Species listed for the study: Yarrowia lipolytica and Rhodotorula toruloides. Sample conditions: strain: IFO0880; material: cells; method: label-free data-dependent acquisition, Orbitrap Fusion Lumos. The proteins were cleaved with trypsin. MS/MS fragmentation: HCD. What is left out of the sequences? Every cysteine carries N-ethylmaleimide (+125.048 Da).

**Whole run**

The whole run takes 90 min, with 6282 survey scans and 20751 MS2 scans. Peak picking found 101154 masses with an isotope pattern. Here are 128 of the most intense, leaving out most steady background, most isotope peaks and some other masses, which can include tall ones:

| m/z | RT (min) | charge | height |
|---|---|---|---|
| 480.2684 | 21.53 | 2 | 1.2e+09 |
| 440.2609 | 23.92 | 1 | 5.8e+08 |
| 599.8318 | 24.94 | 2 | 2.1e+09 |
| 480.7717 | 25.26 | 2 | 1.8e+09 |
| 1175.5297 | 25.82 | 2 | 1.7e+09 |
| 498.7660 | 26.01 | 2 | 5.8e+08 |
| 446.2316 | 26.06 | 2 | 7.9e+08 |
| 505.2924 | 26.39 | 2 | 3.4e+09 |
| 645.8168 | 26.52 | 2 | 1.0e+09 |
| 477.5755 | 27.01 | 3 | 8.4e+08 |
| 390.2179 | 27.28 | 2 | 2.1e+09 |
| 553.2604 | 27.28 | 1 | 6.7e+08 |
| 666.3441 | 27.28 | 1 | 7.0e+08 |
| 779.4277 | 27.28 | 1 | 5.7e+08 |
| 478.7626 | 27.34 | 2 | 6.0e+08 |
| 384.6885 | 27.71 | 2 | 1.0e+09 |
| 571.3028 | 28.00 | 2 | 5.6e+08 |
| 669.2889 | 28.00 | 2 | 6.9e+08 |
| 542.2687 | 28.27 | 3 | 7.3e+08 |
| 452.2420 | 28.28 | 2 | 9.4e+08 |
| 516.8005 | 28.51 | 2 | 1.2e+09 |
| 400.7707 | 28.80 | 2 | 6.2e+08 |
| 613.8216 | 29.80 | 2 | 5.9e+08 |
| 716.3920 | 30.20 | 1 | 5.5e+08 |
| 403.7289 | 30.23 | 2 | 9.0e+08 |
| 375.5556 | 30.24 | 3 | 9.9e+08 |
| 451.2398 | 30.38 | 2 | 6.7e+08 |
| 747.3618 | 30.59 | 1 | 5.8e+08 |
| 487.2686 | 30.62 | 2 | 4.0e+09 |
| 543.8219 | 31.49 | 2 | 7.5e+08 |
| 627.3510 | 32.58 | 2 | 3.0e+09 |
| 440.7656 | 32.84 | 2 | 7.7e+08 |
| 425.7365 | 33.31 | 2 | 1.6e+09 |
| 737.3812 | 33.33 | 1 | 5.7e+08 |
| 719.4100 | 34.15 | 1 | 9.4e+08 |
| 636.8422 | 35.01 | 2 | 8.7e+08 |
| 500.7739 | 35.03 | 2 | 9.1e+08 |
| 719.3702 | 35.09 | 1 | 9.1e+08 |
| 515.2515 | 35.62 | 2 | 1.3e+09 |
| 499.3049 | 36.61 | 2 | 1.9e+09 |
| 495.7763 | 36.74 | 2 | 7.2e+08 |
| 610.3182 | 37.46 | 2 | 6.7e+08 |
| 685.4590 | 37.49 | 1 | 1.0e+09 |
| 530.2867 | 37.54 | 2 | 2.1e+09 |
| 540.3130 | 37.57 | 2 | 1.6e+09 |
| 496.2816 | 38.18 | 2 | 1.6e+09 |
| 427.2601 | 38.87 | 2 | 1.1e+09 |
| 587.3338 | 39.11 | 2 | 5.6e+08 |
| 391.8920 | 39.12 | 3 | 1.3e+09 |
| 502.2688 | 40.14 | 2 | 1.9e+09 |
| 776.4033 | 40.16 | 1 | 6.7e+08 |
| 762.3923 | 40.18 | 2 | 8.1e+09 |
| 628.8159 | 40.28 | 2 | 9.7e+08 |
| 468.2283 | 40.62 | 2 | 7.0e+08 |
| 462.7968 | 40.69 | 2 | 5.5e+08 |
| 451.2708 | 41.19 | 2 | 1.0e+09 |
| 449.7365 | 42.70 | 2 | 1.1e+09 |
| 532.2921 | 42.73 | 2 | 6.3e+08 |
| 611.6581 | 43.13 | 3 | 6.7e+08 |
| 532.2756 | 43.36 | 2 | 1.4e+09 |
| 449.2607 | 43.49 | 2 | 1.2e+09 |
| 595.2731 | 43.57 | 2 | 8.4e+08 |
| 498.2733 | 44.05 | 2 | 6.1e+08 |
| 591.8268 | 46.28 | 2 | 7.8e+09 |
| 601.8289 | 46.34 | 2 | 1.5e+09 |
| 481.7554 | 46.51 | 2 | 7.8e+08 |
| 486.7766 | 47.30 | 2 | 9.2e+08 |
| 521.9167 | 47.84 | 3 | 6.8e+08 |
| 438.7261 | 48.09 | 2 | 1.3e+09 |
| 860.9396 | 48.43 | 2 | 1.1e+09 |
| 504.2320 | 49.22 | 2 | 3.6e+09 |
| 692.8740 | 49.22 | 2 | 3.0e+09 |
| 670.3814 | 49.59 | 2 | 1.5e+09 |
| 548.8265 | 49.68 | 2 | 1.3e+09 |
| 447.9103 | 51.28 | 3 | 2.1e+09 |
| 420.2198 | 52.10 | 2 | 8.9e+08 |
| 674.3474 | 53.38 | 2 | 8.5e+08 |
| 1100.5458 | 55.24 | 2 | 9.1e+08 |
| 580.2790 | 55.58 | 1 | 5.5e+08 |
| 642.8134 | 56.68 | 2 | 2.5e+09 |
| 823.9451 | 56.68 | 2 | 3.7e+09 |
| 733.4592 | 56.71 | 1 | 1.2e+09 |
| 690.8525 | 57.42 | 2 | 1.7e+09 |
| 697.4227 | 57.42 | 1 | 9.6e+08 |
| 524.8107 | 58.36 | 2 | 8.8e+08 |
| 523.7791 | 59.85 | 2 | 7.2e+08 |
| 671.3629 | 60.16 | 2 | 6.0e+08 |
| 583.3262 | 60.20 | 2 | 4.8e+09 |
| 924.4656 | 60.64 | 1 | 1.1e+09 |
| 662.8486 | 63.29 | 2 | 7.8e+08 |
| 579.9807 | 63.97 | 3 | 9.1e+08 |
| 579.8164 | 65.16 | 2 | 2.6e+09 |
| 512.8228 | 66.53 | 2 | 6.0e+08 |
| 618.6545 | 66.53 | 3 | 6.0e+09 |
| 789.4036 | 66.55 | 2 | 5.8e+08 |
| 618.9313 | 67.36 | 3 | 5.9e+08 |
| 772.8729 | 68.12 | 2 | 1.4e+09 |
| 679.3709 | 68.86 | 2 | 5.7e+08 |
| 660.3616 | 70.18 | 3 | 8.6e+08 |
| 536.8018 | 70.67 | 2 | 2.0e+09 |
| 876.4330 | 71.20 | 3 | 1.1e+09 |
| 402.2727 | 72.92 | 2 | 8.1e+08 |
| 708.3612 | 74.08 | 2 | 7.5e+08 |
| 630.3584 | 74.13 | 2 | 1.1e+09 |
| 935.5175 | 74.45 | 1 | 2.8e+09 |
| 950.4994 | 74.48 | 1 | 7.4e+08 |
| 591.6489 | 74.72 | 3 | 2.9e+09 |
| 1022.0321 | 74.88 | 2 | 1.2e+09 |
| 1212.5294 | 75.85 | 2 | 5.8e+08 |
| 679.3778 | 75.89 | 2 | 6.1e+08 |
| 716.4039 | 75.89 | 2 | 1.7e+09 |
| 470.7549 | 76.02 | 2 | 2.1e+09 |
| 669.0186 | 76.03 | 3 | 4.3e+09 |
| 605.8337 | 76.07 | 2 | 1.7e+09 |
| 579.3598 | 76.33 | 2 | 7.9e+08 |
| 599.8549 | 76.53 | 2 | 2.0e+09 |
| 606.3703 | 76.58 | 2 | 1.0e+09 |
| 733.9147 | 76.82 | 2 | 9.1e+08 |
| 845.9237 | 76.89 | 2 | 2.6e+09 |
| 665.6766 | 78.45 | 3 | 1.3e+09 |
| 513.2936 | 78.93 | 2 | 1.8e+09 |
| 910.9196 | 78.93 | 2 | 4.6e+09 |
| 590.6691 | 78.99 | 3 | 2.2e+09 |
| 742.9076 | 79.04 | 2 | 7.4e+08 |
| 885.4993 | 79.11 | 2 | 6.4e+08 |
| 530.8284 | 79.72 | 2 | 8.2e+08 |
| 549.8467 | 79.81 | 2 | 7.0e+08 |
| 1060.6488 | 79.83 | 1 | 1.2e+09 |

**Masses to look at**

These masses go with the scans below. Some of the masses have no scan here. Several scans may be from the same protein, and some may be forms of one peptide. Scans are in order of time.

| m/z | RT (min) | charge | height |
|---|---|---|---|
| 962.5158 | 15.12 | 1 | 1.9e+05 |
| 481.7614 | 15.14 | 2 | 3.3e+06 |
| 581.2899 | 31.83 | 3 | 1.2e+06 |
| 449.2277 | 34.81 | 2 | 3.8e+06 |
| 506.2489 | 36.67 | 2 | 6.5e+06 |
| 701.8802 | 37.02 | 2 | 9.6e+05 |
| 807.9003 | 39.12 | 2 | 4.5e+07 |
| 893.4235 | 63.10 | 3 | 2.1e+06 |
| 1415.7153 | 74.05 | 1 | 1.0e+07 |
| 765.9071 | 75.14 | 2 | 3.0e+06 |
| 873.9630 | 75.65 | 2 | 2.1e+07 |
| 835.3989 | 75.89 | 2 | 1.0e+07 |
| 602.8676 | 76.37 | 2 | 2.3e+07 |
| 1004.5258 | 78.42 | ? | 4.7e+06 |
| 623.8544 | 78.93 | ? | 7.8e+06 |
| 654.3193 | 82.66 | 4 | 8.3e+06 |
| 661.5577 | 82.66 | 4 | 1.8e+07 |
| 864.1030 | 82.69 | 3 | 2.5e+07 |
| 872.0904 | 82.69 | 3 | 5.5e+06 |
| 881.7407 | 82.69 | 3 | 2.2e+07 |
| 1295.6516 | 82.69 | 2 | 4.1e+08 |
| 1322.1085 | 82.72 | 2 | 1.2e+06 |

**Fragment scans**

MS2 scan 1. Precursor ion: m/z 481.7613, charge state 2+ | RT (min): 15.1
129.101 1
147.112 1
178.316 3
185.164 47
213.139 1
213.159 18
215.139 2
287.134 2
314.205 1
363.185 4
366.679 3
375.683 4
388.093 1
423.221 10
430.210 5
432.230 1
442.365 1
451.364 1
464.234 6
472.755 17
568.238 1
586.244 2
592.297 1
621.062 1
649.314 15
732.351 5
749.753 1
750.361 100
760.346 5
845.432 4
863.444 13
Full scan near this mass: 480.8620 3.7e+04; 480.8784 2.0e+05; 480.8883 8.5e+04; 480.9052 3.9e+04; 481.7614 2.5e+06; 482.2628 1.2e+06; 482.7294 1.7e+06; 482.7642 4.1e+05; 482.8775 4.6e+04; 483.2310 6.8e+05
Peak identities: 147.112 (y1 +K); 363.185 (y3 +SE); 464.234 (y4 +T); 592.297 (y5 +Q); 649.314 (y6 +G); 750.361 (y7 +T); 375.683 (y7++); 863.444 (y8 +L); 432.230 (y8++); 213.159 (b2 +VL); 314.205 (b3 +T); 129.101 (y1-H2O); 732.351 (y7-H2O); 366.679 (y7-H2O++); 845.432 (y8-H2O); 423.221 (y8-H2O++); 185.164 (a2); 472.755 (parent-H2O++); 215.139 (int. LT); 287.134 (int. TGQ)
Proposed peptide: VLTGQTSEK
Posterior probability: 0.99
Runners-up: nothing close
Protein: non-chaperonin molecular chaperone ATPase (FGENESH: predicted gene_9.267, A0A0K3CKS4)

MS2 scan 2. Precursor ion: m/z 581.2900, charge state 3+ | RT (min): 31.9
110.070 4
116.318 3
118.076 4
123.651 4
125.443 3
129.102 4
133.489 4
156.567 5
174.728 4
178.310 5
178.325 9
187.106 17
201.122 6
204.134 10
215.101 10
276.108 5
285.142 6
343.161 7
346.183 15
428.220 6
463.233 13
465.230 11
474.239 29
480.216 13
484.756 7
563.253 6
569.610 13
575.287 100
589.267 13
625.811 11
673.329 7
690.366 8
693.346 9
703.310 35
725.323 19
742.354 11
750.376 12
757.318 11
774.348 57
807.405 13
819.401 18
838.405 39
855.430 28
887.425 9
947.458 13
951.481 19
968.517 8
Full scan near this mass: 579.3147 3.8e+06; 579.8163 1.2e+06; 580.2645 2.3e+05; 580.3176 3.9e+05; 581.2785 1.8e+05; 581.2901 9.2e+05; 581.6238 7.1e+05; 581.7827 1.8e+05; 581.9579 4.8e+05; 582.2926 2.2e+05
Peak identities: 346.183 (y3 +GNR); 474.239 (y4 +Q); 589.267 (y5 +D); 703.310 (y6 +N); 774.348 (y7 +A); 887.425 (y8 +I); 750.376 (y13++); 807.405 (y14++ +N); 742.354 (b6); 855.430 (b7 +I); 428.220 (b7++); 968.517 (b8 +I); 484.756 (b8++); 343.161 (y6-H2O++); 757.318 (y7-NH3); 725.323 (b6-NH3); 838.405 (b7-NH3); 951.481 (b8-NH3); 625.811 (b11-H2O++); 575.287 (parent-H2O+++)
Proposed peptide: QNDRVEIIANDQGNR
Posterior probability: 0.99
Runners-up: nothing close
Protein: non-chaperonin molecular chaperone ATPase (FGENESH: predicted gene_9.267, A0A0K3CKS4)

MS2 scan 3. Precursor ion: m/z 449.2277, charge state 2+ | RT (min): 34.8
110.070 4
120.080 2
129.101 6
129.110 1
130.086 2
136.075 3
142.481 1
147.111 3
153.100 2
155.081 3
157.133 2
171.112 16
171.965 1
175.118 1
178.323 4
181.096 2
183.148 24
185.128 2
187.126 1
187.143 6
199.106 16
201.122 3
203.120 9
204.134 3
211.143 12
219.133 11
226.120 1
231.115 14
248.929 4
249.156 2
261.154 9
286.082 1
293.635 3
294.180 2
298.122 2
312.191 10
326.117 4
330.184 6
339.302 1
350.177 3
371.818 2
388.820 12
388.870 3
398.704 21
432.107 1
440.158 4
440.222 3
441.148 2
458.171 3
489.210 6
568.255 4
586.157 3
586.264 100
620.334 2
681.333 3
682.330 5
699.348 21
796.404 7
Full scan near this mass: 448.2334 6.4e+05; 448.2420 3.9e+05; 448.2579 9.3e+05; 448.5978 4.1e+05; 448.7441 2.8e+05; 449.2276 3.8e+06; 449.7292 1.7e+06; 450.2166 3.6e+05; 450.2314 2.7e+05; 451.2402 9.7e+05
Peak identities: 147.111 (y1 +K); 261.154 (y2 +N); 489.210 (y3 +C); 586.264 (y4 +P); 293.635 (y4++); 699.348 (y5 +I); 350.177 (y5++); 796.404 (y6 +P); 398.704 (y6++); 199.106 (b2 +TP); 312.191 (b3 +I); 129.101 (y1-H2O); 130.086 (y1-NH3); 568.255 (y4-H2O); 181.096 (b2-H2O); 294.180 (b3-H2O); 171.112 (a2); 440.222 (parent-H2O++); 183.148 (int. PI-CO); 211.143 (int. PI); 298.122 (int. PC-CO); 326.117 (int. PC); 440.158 (int. PCN)
Proposed peptide: TPIPCNK
Posterior probability: 0.99
Runners-up: nothing close
Protein: non-chaperonin molecular chaperone ATPase (FGENESH: predicted gene_9.267, A0A0K3CKS4)

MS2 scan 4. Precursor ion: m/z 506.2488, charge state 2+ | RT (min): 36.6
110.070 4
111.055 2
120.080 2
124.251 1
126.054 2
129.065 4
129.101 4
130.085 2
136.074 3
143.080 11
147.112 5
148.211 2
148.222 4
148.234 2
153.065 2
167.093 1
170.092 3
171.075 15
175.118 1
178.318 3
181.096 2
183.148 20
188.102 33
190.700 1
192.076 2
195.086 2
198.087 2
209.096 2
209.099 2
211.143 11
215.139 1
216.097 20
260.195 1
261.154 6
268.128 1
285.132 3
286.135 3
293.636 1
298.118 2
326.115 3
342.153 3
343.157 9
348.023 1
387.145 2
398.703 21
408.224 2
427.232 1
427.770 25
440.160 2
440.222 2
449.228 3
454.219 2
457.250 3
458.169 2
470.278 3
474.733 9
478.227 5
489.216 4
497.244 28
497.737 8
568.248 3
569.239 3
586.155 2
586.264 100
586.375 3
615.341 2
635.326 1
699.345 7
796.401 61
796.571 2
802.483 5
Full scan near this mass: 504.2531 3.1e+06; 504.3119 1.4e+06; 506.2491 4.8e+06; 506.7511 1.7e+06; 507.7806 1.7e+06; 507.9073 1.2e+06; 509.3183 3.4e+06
Compared with scan 3, this peptide measures about 114.04 Da heavier. Recurring here: that scan's y1, y2, y3, y4, y4++, y5, y6 and y6++.
Peak identities: 147.112 (y1 +K); 261.154 (y2 +N); 489.216 (y3 +C); 586.264 (y4 +P); 293.636 (y4++); 699.345 (y5 +I); 796.401 (y6 +P); 398.703 (y6++); 449.228 (y7++ +T); 216.097 (b2 +NT); 129.101 (y1-H2O); 130.085 (y1-NH3); 569.239 (y4-NH3); 440.222 (y7-H2O++); 198.087 (b2-H2O); 408.224 (b4-H2O); 188.102 (a2); 497.244 (parent-H2O++); 497.737 (parent-NH3++); 183.148 (int. PI-CO); 211.143 (int. PI); 298.118 (int. PC-CO); 326.115 (int. PC); 440.160 (int. PCN)
Proposed peptide: NTPIPCNK
Posterior probability: 0.99
Runners-up: nothing close
Protein: non-chaperonin molecular chaperone ATPase (FGENESH: predicted gene_9.267, A0A0K3CKS4)

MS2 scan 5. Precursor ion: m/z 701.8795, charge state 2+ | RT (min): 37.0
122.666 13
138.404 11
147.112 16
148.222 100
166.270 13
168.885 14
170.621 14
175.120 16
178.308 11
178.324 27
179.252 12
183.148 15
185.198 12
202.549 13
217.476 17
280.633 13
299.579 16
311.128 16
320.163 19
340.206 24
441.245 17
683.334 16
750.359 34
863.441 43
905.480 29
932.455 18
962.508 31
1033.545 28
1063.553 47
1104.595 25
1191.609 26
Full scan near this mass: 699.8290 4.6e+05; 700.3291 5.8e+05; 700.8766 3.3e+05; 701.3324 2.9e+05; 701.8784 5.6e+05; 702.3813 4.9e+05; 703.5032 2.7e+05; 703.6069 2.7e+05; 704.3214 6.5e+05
Against scan 1, this peptide measures about 440.24 Da heavier. The peaks in common include that scan's y1, y7 and y8.
Peak identities: 147.112 (y1 +K); 750.359 (y7); 863.441 (y8 +L); 962.508 (y9 +V); 1033.545 (y10 +A); 441.245 (b5)
Proposed peptide: AVQAAVLTGQTSEK
Posterior probability: 0.90
Runners-up: nothing close
Protein: non-chaperonin molecular chaperone ATPase (FGENESH: predicted gene_9.267, A0A0K3CKS4)

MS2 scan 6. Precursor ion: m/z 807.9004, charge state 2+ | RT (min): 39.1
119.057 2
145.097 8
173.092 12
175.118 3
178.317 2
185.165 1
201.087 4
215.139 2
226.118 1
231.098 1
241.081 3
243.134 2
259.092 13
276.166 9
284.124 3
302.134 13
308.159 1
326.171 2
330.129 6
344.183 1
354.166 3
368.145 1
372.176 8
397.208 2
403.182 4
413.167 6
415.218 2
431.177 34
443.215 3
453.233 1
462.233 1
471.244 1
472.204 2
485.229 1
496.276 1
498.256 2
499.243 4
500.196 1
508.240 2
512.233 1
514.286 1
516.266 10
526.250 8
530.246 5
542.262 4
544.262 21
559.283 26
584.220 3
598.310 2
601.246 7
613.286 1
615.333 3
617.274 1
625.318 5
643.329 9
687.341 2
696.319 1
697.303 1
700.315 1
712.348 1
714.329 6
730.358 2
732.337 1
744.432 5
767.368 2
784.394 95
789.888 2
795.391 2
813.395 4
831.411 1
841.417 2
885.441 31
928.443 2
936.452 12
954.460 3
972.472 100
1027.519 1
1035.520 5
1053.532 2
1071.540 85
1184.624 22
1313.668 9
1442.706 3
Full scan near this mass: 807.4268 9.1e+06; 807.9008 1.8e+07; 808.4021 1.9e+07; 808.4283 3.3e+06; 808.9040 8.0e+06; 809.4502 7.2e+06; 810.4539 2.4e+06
Peak identities: 175.118 (y1 +R); 276.166 (y2 +T); 462.233 (y4 +GE); 559.283 (y5 +P); 687.341 (y6 +Q); 784.394 (y7 +P); 885.441 (y8 +T); 972.472 (y9 +S); 1071.540 (y10 +V); 1184.624 (y11 +I); 1313.668 (y12 +E); 1442.706 (y13 +E); 173.092 (b2 +TA); 302.134 (b3 +E); 431.177 (b4 +E); 544.262 (b5 +I); 643.329 (b6 +V); 730.358 (b7 +S); 831.411 (b8 +T); 767.368 (y7-NH3); 954.460 (y9-H2O); 1053.532 (y10-H2O); 284.124 (b3-H2O); 413.167 (b4-H2O); 526.250 (b5-H2O); 625.318 (b6-H2O); 712.348 (b7-H2O); 813.395 (b8-H2O); 145.097 (a2); 403.182 (a4); 516.266 (a5); 615.333 (a6); 201.087 (int. AE); 215.139 (int. EI-CO); 226.118 (int. PQ); 231.098 (int. ET); 241.081 (int. EE-H2O); 243.134 (int. EI); 259.092 (int. EE); 330.129 (int. AEE); 354.166 (int. EEI-H2O); 372.176 (int. EEI); 443.215 (int. AEEI); 471.244 (int. EEIV)
Proposed peptide: TAEEIVSTPQPGETR
Posterior probability: 0.99
Runners-up: nothing close
Protein: DUF4110 domain-containing protein (AAT19DRAFT_11499, A0A2S9ZWY5)

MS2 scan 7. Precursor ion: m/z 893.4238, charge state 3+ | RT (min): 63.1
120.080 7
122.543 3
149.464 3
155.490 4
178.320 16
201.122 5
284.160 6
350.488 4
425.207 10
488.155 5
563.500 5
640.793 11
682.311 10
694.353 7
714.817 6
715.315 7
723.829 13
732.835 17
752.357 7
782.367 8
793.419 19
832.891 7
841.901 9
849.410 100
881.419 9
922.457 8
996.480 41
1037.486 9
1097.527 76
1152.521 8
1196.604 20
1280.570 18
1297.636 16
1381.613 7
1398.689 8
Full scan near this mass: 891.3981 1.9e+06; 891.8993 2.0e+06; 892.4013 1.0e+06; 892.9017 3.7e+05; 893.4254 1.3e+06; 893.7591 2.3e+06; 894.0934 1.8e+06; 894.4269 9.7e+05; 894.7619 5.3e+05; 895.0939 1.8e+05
Peak identities: 752.357 (y6); 849.410 (y7 +P); 425.207 (y7++); 996.480 (y8 +F); 1097.527 (y9 +T); 1196.604 (y10 +V); 1297.636 (y11 +T); 1398.689 (y12 +T); 694.353 (b6); 793.419 (b7 +V); 922.457 (b8 +E); 1037.486 (b9 +D); 1152.521 (b10 +N(+0.98)); 1280.570 (b11 +Q); 640.793 (b11++); 1381.613 (b12 +T); 841.901 (b15++ +TVT); 682.311 (b12-H2O++); 732.835 (b13-H2O++); 782.367 (b14-H2O++); 832.891 (b15-H2O++); 201.122 (int. TV); 120.080 (imm. F)
Proposed peptide: SRTFTTVEDN(+0.98)QTTVTFPVYEGER
Posterior probability: 0.95
Runners-up: SRTFTTVEDNQ(+0.98)TTVTFPVYEGER (confidence 0.05)
Same sequence; the site is what is uncertain.
Protein: non-chaperonin molecular chaperone ATPase (FGENESH: predicted gene_9.267, A0A0K3CKS4)

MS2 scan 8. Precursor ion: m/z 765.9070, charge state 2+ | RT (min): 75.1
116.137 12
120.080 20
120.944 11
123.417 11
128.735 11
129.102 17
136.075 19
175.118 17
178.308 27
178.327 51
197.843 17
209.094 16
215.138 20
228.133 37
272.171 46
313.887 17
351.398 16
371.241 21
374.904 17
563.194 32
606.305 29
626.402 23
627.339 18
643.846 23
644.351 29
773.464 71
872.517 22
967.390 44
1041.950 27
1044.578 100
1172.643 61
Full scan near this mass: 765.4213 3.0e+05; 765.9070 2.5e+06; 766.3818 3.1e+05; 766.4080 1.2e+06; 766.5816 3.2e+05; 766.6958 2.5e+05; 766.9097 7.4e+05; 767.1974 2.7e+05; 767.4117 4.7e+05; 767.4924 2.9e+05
Peak identities: 175.118 (y1 +R); 272.171 (y2 +P); 371.241 (y3 +V); 626.402 (y6 +GVV); 773.464 (y7 +F); 1044.578 (y10 +GDV); 1172.643 (y11 +Q); 228.133 (b3 +GVA); 129.102 (a2); 120.080 (imm. F)
Proposed peptide: GVAMQGDVFGVVVPR
Posterior probability: 0.99
Runners-up: nothing close
Protein: non-chaperonin molecular chaperone ATPase (FGENESH: predicted gene_9.267, A0A0K3CKS4)

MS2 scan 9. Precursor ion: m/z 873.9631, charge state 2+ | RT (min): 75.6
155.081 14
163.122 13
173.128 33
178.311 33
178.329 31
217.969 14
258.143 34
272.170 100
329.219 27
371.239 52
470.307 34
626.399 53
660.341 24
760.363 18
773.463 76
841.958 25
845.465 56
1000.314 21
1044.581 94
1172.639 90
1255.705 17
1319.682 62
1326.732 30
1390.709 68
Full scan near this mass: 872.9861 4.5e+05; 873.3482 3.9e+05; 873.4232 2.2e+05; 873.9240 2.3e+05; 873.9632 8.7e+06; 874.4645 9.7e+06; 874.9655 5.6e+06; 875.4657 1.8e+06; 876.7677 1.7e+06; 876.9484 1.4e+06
Against scan 8, this peptide measures about 216.11 Da heavier. Recurring here: scan 8's y2, y3, y6, y7, y10 and y11.
Peak identities: 272.170 (y2 +PR); 371.239 (y3 +V); 470.307 (y4 +V); 626.399 (y6 +GV); 773.463 (y7 +F); 1044.581 (y10 +GDV); 1172.639 (y11 +Q); 1319.682 (y12 +M(+15.99)); 660.341 (y12++); 1390.709 (y13 +A); 258.143 (b3 +SLG); 760.363 (b8); 173.128 (a2); 841.958 (parent-CH4SO++)
Proposed peptide: SLGVAM(+15.99)QGDVFGVVVPR
Posterior probability: 0.99
Runners-up: nothing close
Protein: non-chaperonin molecular chaperone ATPase (FGENESH: predicted gene_9.267, A0A0K3CKS4)

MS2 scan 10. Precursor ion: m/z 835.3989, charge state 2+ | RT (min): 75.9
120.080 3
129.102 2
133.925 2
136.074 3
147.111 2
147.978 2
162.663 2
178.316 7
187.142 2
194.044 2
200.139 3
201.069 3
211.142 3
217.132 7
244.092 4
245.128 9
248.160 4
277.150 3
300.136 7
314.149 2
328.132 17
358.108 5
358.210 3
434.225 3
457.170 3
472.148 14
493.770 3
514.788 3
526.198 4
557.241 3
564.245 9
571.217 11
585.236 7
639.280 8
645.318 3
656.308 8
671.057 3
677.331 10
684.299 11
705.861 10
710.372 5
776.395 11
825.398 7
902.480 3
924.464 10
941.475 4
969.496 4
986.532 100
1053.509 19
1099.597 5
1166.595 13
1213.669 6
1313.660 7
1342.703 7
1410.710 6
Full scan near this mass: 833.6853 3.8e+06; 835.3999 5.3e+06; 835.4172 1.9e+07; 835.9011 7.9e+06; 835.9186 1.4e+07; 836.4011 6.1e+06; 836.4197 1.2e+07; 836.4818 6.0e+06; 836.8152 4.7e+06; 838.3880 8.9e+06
Peak identities: 147.111 (y1 +K); 248.160 (y2 +T); 434.225 (y4 +GE); 710.372 (y6 +YL); 825.398 (y7 +N(+0.98)); 924.464 (y8 +V); 1053.509 (y9 +E); 1166.595 (y10 +I); 1313.660 (y11 +F); 1410.710 (y12 +P); 705.861 (y12++); 129.102 (y1-H2O); 358.210 (int. PFI); 120.080 (imm. F); 136.074 (imm. Y)
Proposed peptide: DGSPFIEVN(+0.98)YLGETK
Posterior probability: 0.99
Runners-up: nothing close
Protein: non-chaperonin molecular chaperone ATPase (FGENESH: predicted gene_9.267, A0A0K3CKS4)

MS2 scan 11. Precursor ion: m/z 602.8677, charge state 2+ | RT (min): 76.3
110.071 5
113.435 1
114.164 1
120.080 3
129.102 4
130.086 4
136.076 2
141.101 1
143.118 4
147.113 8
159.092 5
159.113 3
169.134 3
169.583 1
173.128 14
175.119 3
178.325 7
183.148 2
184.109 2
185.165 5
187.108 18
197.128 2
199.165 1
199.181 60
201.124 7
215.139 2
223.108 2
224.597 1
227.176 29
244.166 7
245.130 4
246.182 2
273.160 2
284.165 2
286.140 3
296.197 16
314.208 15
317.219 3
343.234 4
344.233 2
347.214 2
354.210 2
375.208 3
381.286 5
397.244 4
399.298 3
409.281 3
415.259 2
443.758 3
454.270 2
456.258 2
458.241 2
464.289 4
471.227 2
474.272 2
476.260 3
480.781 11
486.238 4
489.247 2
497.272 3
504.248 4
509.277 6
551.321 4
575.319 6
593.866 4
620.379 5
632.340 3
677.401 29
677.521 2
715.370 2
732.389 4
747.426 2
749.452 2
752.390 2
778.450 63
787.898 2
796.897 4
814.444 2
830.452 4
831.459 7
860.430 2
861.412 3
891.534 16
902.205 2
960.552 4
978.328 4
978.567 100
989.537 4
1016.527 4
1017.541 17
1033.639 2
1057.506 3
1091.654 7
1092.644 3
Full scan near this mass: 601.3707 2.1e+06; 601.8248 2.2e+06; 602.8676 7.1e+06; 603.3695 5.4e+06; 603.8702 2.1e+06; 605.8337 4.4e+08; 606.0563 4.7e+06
Peak identities: 147.113 (y1 +K); 246.182 (y2 +V); 317.219 (y3 +A); 464.289 (y4 +F); 620.379 (y6 +GV); 677.401 (y7 +G); 778.450 (y8 +T); 891.534 (y9 +I); 978.567 (y10 +S); 1091.654 (y11 +L); 227.176 (b2 +LL); 314.208 (b3 +S); 129.102 (y1-H2O); 130.086 (y1-NH3); 960.552 (y10-H2O); 480.781 (y10-H2O++); 296.197 (b3-H2O); 409.281 (b4-H2O); 199.181 (a2); 593.866 (parent-H2O++); 173.128 (int. LS-CO); 197.128 (int. IT-H2O); 201.124 (int. LS); 215.139 (int. IT); 415.259 (int. LSIT); 120.080 (imm. F)
Proposed peptide: LLSITGGVFAVK
Posterior probability: 0.99
Runners-up: nothing close
Protein: non-chaperonin molecular chaperone ATPase (FGENESH: predicted gene_9.267, A0A0K3CKS4)

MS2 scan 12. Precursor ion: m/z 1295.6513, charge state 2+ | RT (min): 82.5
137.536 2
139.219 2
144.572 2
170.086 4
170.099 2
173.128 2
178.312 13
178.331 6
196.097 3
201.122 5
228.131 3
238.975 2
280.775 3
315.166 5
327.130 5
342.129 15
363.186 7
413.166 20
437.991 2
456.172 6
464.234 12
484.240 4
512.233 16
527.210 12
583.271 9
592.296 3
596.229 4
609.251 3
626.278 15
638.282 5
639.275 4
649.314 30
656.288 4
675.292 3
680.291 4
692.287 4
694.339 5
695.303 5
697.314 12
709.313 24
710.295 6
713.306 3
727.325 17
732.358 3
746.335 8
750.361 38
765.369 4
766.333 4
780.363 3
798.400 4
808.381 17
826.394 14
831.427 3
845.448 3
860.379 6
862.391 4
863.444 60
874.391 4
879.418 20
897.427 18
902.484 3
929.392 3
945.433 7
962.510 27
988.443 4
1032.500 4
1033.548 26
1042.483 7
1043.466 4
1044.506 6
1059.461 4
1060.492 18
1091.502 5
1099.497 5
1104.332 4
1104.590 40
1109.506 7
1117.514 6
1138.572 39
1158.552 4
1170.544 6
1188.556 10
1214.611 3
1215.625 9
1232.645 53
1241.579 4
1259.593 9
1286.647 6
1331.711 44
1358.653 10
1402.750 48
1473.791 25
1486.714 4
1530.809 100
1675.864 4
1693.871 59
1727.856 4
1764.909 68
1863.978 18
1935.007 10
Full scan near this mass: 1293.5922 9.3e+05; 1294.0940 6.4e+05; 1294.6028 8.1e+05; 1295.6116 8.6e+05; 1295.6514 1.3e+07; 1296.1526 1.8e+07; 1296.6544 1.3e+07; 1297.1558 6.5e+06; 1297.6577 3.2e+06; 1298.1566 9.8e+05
Compared with scan 5, this peptide measures about 1187.54 Da heavier. The peaks in common include that scan's y7, y8, y9 and y10.
Peak identities: 363.186 (y3 +SEK); 464.234 (y4 +T); 592.296 (y5 +Q); 649.314 (y6 +G); 750.361 (y7 +T); 863.444 (y8 +L); 962.510 (y9 +V); 1033.548 (y10 +A); 1104.590 (y11 +A); 1232.645 (y12 +Q); 1331.711 (y13 +V); 1402.750 (y14 +A); 1473.791 (y15 +A); 1530.809 (y16 +G); 1693.871 (y17 +Y); 1764.909 (y18 +A); 1863.978 (y19 +V); 1935.007 (y20 +A); 1138.572 (y23++ +PDE); 201.122 (b2 +SI); 315.166 (b3 +N); 656.288 (b6 +PDE); 727.325 (b7 +A); 826.394 (b8 +V); 897.427 (b9 +A); 1060.492 (b10 +Y); 1117.514 (b11 +G); 1188.556 (b12 +A); 1259.593 (b13 +A); 1358.653 (b14 +V); 1486.714 (b15 +Q); 1727.856 (b18 +AAV); 732.358 (y7-H2O); 1215.625 (y12-NH3); 1675.864 (y17-H2O); 638.282 (b6-H2O); 709.313 (b7-H2O); 710.295 (b7-NH3); 808.381 (b8-H2O); 879.418 (b9-H2O); 1042.483 (b10-H2O); 1043.466 (b10-NH3); 1099.497 (b11-H2O); 1170.544 (b12-H2O); 1241.579 (b13-H2O); 173.128 (a2); 798.400 (a8); 1032.500 (a10); 1286.647 (parent-H2O++); 327.130 (int. NPD); 342.129 (int. PDE); 413.166 (int. PDEA); 456.172 (int. NPDE); 512.233 (int. PDEAV); 583.271 (int. PDEAVA)
Proposed peptide: SINPDEAVAYGAAVQAAVLTGQTSEK
Posterior probability: 0.99
Runners-up: nothing close
Protein: non-chaperonin molecular chaperone ATPase (FGENESH: predicted gene_9.267, A0A0K3CKS4)

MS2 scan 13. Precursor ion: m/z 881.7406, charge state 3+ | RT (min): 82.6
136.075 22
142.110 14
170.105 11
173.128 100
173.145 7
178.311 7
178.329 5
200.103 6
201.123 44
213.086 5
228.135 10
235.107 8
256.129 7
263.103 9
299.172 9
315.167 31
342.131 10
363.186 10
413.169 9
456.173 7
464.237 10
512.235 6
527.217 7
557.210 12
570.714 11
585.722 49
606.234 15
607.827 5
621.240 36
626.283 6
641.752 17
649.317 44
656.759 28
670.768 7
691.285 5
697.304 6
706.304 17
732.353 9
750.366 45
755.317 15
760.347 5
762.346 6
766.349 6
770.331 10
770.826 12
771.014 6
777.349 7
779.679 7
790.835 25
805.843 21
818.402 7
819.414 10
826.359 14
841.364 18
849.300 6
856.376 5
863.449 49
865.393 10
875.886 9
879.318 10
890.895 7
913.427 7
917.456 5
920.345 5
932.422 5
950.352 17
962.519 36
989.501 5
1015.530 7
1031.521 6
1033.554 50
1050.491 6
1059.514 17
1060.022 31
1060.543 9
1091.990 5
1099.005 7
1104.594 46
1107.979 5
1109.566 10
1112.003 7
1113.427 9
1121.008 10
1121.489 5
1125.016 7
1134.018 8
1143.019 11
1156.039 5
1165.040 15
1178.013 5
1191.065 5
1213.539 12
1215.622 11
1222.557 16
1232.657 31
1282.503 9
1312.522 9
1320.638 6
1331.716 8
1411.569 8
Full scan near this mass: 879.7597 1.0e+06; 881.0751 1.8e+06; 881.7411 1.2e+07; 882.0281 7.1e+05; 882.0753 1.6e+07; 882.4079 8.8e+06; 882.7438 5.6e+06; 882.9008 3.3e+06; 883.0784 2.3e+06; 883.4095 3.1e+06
Against scan 12, the neutral mass is about 52.91 Da heavier. Recurring here: that scan's y6, y7, y8, y9, y10, y11, y12 and y13. Moved by the same mass: scan 12's b8 to 879.318, b9 to 950.352, b10 to 1113.427, b13 to 1312.522, b14 to 1411.569.
Peak identities: 363.186 (y3 +SEK); 464.237 (y4 +T); 649.317 (y6 +GQ); 750.366 (y7 +T); 863.449 (y8 +L); 962.519 (y9 +V); 1033.554 (y10 +A); 1104.594 (y11 +A); 1232.657 (y12 +Q); 1331.716 (y13 +V); 1165.040 (y23++); 201.123 (b2 +SI); 315.167 (b3 +N); 879.318 (b8); 950.352 (b9 +A); 1113.427 (b10 +Y); 1312.522 (b13 +GAA); 1411.569 (b14 +V); 732.353 (y7-H2O); 1015.530 (y10-H2O); 1215.622 (y12-NH3); 607.827 (y12-H2O++); 1107.979 (y22-NH3++); 1156.039 (y23-H2O++); 1213.539 (y24-NH3++); 173.128 (a2); 200.103 (int. QA); 228.135 (int. IN); 235.107 (int. AY); 299.172 (int. AVQ); 136.075 (imm. Y)
Proposed peptide: SINPDEAVAYGAAVQAAVLTGQTSEK, carrying an iron(III) ion in place of three protons (+52.911 Da) at an undetermined site
Posterior probability: 0.90
Runners-up: nothing close
Protein: non-chaperonin molecular chaperone ATPase (FGENESH: predicted gene_9.267, A0A0K3CKS4)

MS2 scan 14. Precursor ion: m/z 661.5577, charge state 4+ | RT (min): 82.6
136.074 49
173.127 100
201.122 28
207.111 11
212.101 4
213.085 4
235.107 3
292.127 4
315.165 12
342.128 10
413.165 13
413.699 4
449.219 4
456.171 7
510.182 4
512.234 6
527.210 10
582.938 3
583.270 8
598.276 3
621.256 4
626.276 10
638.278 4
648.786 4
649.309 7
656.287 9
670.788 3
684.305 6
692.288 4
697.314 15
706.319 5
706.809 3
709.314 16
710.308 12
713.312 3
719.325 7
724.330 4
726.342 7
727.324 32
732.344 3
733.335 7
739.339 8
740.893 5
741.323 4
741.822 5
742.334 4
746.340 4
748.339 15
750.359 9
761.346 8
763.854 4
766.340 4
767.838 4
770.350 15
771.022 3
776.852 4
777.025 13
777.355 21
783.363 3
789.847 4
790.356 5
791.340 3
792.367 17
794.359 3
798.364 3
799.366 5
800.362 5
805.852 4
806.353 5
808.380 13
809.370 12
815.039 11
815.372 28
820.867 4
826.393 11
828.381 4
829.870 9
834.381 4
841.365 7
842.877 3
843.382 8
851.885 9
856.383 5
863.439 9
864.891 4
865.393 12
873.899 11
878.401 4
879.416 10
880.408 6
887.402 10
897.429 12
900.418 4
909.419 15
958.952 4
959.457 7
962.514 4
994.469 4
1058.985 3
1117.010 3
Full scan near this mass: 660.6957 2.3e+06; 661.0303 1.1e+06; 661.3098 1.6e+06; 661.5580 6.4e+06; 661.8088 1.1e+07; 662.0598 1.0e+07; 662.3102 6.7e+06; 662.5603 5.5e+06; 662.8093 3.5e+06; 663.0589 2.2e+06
Peak identities: -
Proposed peptide: no confident match

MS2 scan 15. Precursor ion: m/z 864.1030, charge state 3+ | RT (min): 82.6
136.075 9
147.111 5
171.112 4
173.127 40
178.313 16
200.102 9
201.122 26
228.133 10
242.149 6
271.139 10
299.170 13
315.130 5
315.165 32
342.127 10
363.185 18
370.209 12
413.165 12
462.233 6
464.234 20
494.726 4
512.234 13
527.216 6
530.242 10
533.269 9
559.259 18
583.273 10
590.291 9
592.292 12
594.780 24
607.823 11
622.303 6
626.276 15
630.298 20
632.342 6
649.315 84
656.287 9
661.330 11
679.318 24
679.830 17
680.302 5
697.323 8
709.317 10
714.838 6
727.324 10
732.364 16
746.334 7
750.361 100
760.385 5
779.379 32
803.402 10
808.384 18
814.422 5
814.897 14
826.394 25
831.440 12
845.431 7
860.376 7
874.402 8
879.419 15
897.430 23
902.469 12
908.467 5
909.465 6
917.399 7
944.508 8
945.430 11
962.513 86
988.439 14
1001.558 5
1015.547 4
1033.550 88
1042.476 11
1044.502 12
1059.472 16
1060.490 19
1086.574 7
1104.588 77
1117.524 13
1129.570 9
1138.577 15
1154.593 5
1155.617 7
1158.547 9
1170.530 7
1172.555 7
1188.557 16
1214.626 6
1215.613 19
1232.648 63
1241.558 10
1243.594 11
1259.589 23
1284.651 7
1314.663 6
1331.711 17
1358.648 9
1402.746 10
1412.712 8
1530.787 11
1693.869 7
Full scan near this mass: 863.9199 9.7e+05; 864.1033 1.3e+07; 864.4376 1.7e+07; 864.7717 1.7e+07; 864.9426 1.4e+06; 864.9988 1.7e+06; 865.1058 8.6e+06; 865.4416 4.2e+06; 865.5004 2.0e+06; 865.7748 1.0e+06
The same neutral mass as scan 12, in a different charge state and at about the same time. Recurring here: scan 12's y9, y10, y11, y12, y13, y14, y17 and y23++.
Peak identities: 147.111 (y1 +K); 363.185 (y3 +SE); 464.234 (y4 +T); 592.292 (y5 +Q); 649.315 (y6 +G); 750.361 (y7 +T); 962.513 (y9 +VL); 1033.550 (y10 +A); 1104.588 (y11 +A); 1232.648 (y12 +Q); 1331.711 (y13 +V); 1402.746 (y14 +A); 1693.869 (y17 +YGA); 1138.577 (y23++); 201.122 (b2 +SI); 315.165 (b3 +N); 656.287 (b6 +PDE); 727.324 (b7 +A); 826.394 (b8 +V); 897.430 (b9 +A); 1060.490 (b10 +Y); 1117.524 (b11 +G); 1188.557 (b12 +A); 1259.589 (b13 +A); 1358.648 (b14 +V); 845.431 (y8-H2O); 944.508 (y9-H2O); 1015.547 (y10-H2O); 1086.574 (y11-H2O); 1214.626 (y12-H2O); 1215.613 (y12-NH3); 607.823 (y12-H2O++); 1129.570 (y23-H2O++); 709.317 (b7-H2O); 808.384 (b8-H2O); 879.419 (b9-H2O); 1042.476 (b10-H2O); 1170.530 (b12-H2O); 173.127 (a2); 171.112 (int. AV); 200.102 (int. QA); 228.133 (int. IN); 242.149 (int. AVA); 271.139 (int. QAA); 299.170 (int. AVQ); 342.127 (int. PDE); 370.209 (int. AAVQ); 413.165 (int. PDEA); 512.234 (int. PDEAV); 583.273 (int. PDEAVA); 136.075 (imm. Y)
Proposed peptide: SINPDEAVAYGAAVQAAVLTGQTSEK
Posterior probability: 0.99
Runners-up: nothing close
Protein: non-chaperonin molecular chaperone ATPase (FGENESH: predicted gene_9.267, A0A0K3CKS4)

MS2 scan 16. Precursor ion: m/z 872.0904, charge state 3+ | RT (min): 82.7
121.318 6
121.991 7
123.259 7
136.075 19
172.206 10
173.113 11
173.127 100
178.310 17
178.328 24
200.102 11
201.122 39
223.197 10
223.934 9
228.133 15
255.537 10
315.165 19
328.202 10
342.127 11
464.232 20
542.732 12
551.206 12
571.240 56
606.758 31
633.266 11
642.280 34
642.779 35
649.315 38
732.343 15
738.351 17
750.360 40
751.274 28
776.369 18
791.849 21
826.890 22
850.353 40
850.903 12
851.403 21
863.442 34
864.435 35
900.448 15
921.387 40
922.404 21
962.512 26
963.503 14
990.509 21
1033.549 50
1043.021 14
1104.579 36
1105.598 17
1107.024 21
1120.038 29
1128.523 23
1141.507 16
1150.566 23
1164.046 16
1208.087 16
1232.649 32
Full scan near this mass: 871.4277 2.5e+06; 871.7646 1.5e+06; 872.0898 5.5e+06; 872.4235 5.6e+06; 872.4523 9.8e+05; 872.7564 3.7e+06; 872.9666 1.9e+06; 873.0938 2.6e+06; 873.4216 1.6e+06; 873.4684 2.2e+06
Compared with scan 12, this peptide measures about 23.96 Da heavier. Recurring here: that scan's y4, y6, y7, y8, y9, y10, y11 and y12. Moved by the same mass, divided by the ion's charge: that scan's b7 to 751.274, b8 to 850.353, b9 to 921.387, y23++ to 1150.566.
Peak identities: 464.232 (y4); 649.315 (y6 +GQ); 750.360 (y7 +T); 863.442 (y8 +L); 962.512 (y9 +V); 1033.549 (y10 +A); 1104.579 (y11 +A); 1232.649 (y12 +Q); 1150.566 (y23++); 201.122 (b2 +SI); 315.165 (b3 +N); 551.206 (b5 +PD(+23.96)); 751.274 (b7 +EA); 850.353 (b8 +V); 921.387 (b9 +A); 732.343 (y7-H2O); 173.127 (a2); 200.102 (int. QA); 228.133 (int. IN); 136.075 (imm. Y)
Proposed peptide: SINPDEAVAYGAAVQAAVLTGQTSEK with an aluminium ion in place of three protons (+23.958 Da) (unlocalised)
Posterior probability: 0.90
Runners-up: nothing close
Protein: non-chaperonin molecular chaperone ATPase (FGENESH: predicted gene_9.267, A0A0K3CKS4)

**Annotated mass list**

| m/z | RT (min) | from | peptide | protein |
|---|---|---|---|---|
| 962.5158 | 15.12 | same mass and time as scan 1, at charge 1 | VLTGQTSEK | non-chaperonin molecular chaperone ATPase (A0A0K3CKS4) |
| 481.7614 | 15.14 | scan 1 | VLTGQTSEK | non-chaperonin molecular chaperone ATPase (A0A0K3CKS4) |
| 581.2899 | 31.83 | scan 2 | QNDRVEIIANDQGNR | non-chaperonin molecular chaperone ATPase (A0A0K3CKS4) |
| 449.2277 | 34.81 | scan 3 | TPIPCNK | non-chaperonin molecular chaperone ATPase (A0A0K3CKS4) |
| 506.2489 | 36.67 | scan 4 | NTPIPCNK | non-chaperonin molecular chaperone ATPase (A0A0K3CKS4) |
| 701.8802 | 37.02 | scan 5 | AVQAAVLTGQTSEK | non-chaperonin molecular chaperone ATPase (A0A0K3CKS4) |
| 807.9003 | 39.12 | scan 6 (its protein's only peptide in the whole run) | TAEEIVSTPQPGETR | DUF4110 domain-containing protein (A0A2S9ZWY5) (rests on one peptide) |
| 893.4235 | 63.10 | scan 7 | SRTFTTVEDN(+0.98)QTTVTFPVYEGER (site uncertain) | non-chaperonin molecular chaperone ATPase (A0A0K3CKS4) |
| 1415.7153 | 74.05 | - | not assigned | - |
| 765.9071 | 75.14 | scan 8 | GVAMQGDVFGVVVPR | non-chaperonin molecular chaperone ATPase (A0A0K3CKS4) |
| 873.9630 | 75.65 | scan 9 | SLGVAM(+15.99)QGDVFGVVVPR | non-chaperonin molecular chaperone ATPase (A0A0K3CKS4) |
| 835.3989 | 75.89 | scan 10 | DGSPFIEVN(+0.98)YLGETK | non-chaperonin molecular chaperone ATPase (A0A0K3CKS4) |
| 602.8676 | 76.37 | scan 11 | LLSITGGVFAVK | non-chaperonin molecular chaperone ATPase (A0A0K3CKS4) |
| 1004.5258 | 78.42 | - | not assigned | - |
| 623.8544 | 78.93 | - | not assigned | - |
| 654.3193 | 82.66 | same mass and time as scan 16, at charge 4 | SINPDEAVAYGAAVQAAVLTGQTSEK + an aluminium ion in place of three protons (+23.958 Da) (site open) | non-chaperonin molecular chaperone ATPase (A0A0K3CKS4) |
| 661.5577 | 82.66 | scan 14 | not assigned | - |
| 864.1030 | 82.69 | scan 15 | SINPDEAVAYGAAVQAAVLTGQTSEK | non-chaperonin molecular chaperone ATPase (A0A0K3CKS4) |
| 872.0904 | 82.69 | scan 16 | SINPDEAVAYGAAVQAAVLTGQTSEK plus an aluminium ion in place of three protons (+23.958 Da), site not determined | non-chaperonin molecular chaperone ATPase (A0A0K3CKS4) |
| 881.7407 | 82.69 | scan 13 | SINPDEAVAYGAAVQAAVLTGQTSEK with an iron(III) ion in place of three protons (+52.911 Da); the site is not settled | non-chaperonin molecular chaperone ATPase (A0A0K3CKS4) |
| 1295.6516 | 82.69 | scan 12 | SINPDEAVAYGAAVQAAVLTGQTSEK | non-chaperonin molecular chaperone ATPase (A0A0K3CKS4) |
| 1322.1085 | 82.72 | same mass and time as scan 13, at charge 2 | SINPDEAVAYGAAVQAAVLTGQTSEK with an iron(III) ion in place of three protons (+52.911 Da) (unlocalised) | non-chaperonin molecular chaperone ATPase (A0A0K3CKS4) |

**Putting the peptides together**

- Scans 1, 2, 3, 4, 5, 7, 8, 9, 10, 11, 12, 13, 15 and 16: 11 peptides of non-chaperonin molecular chaperone ATPase (FGENESH: predicted gene_9.267, A0A0K3CKS4). These scans cover residues 39-53, 115-129, 229-240, 382-407 and 420-467 of its 629 residues.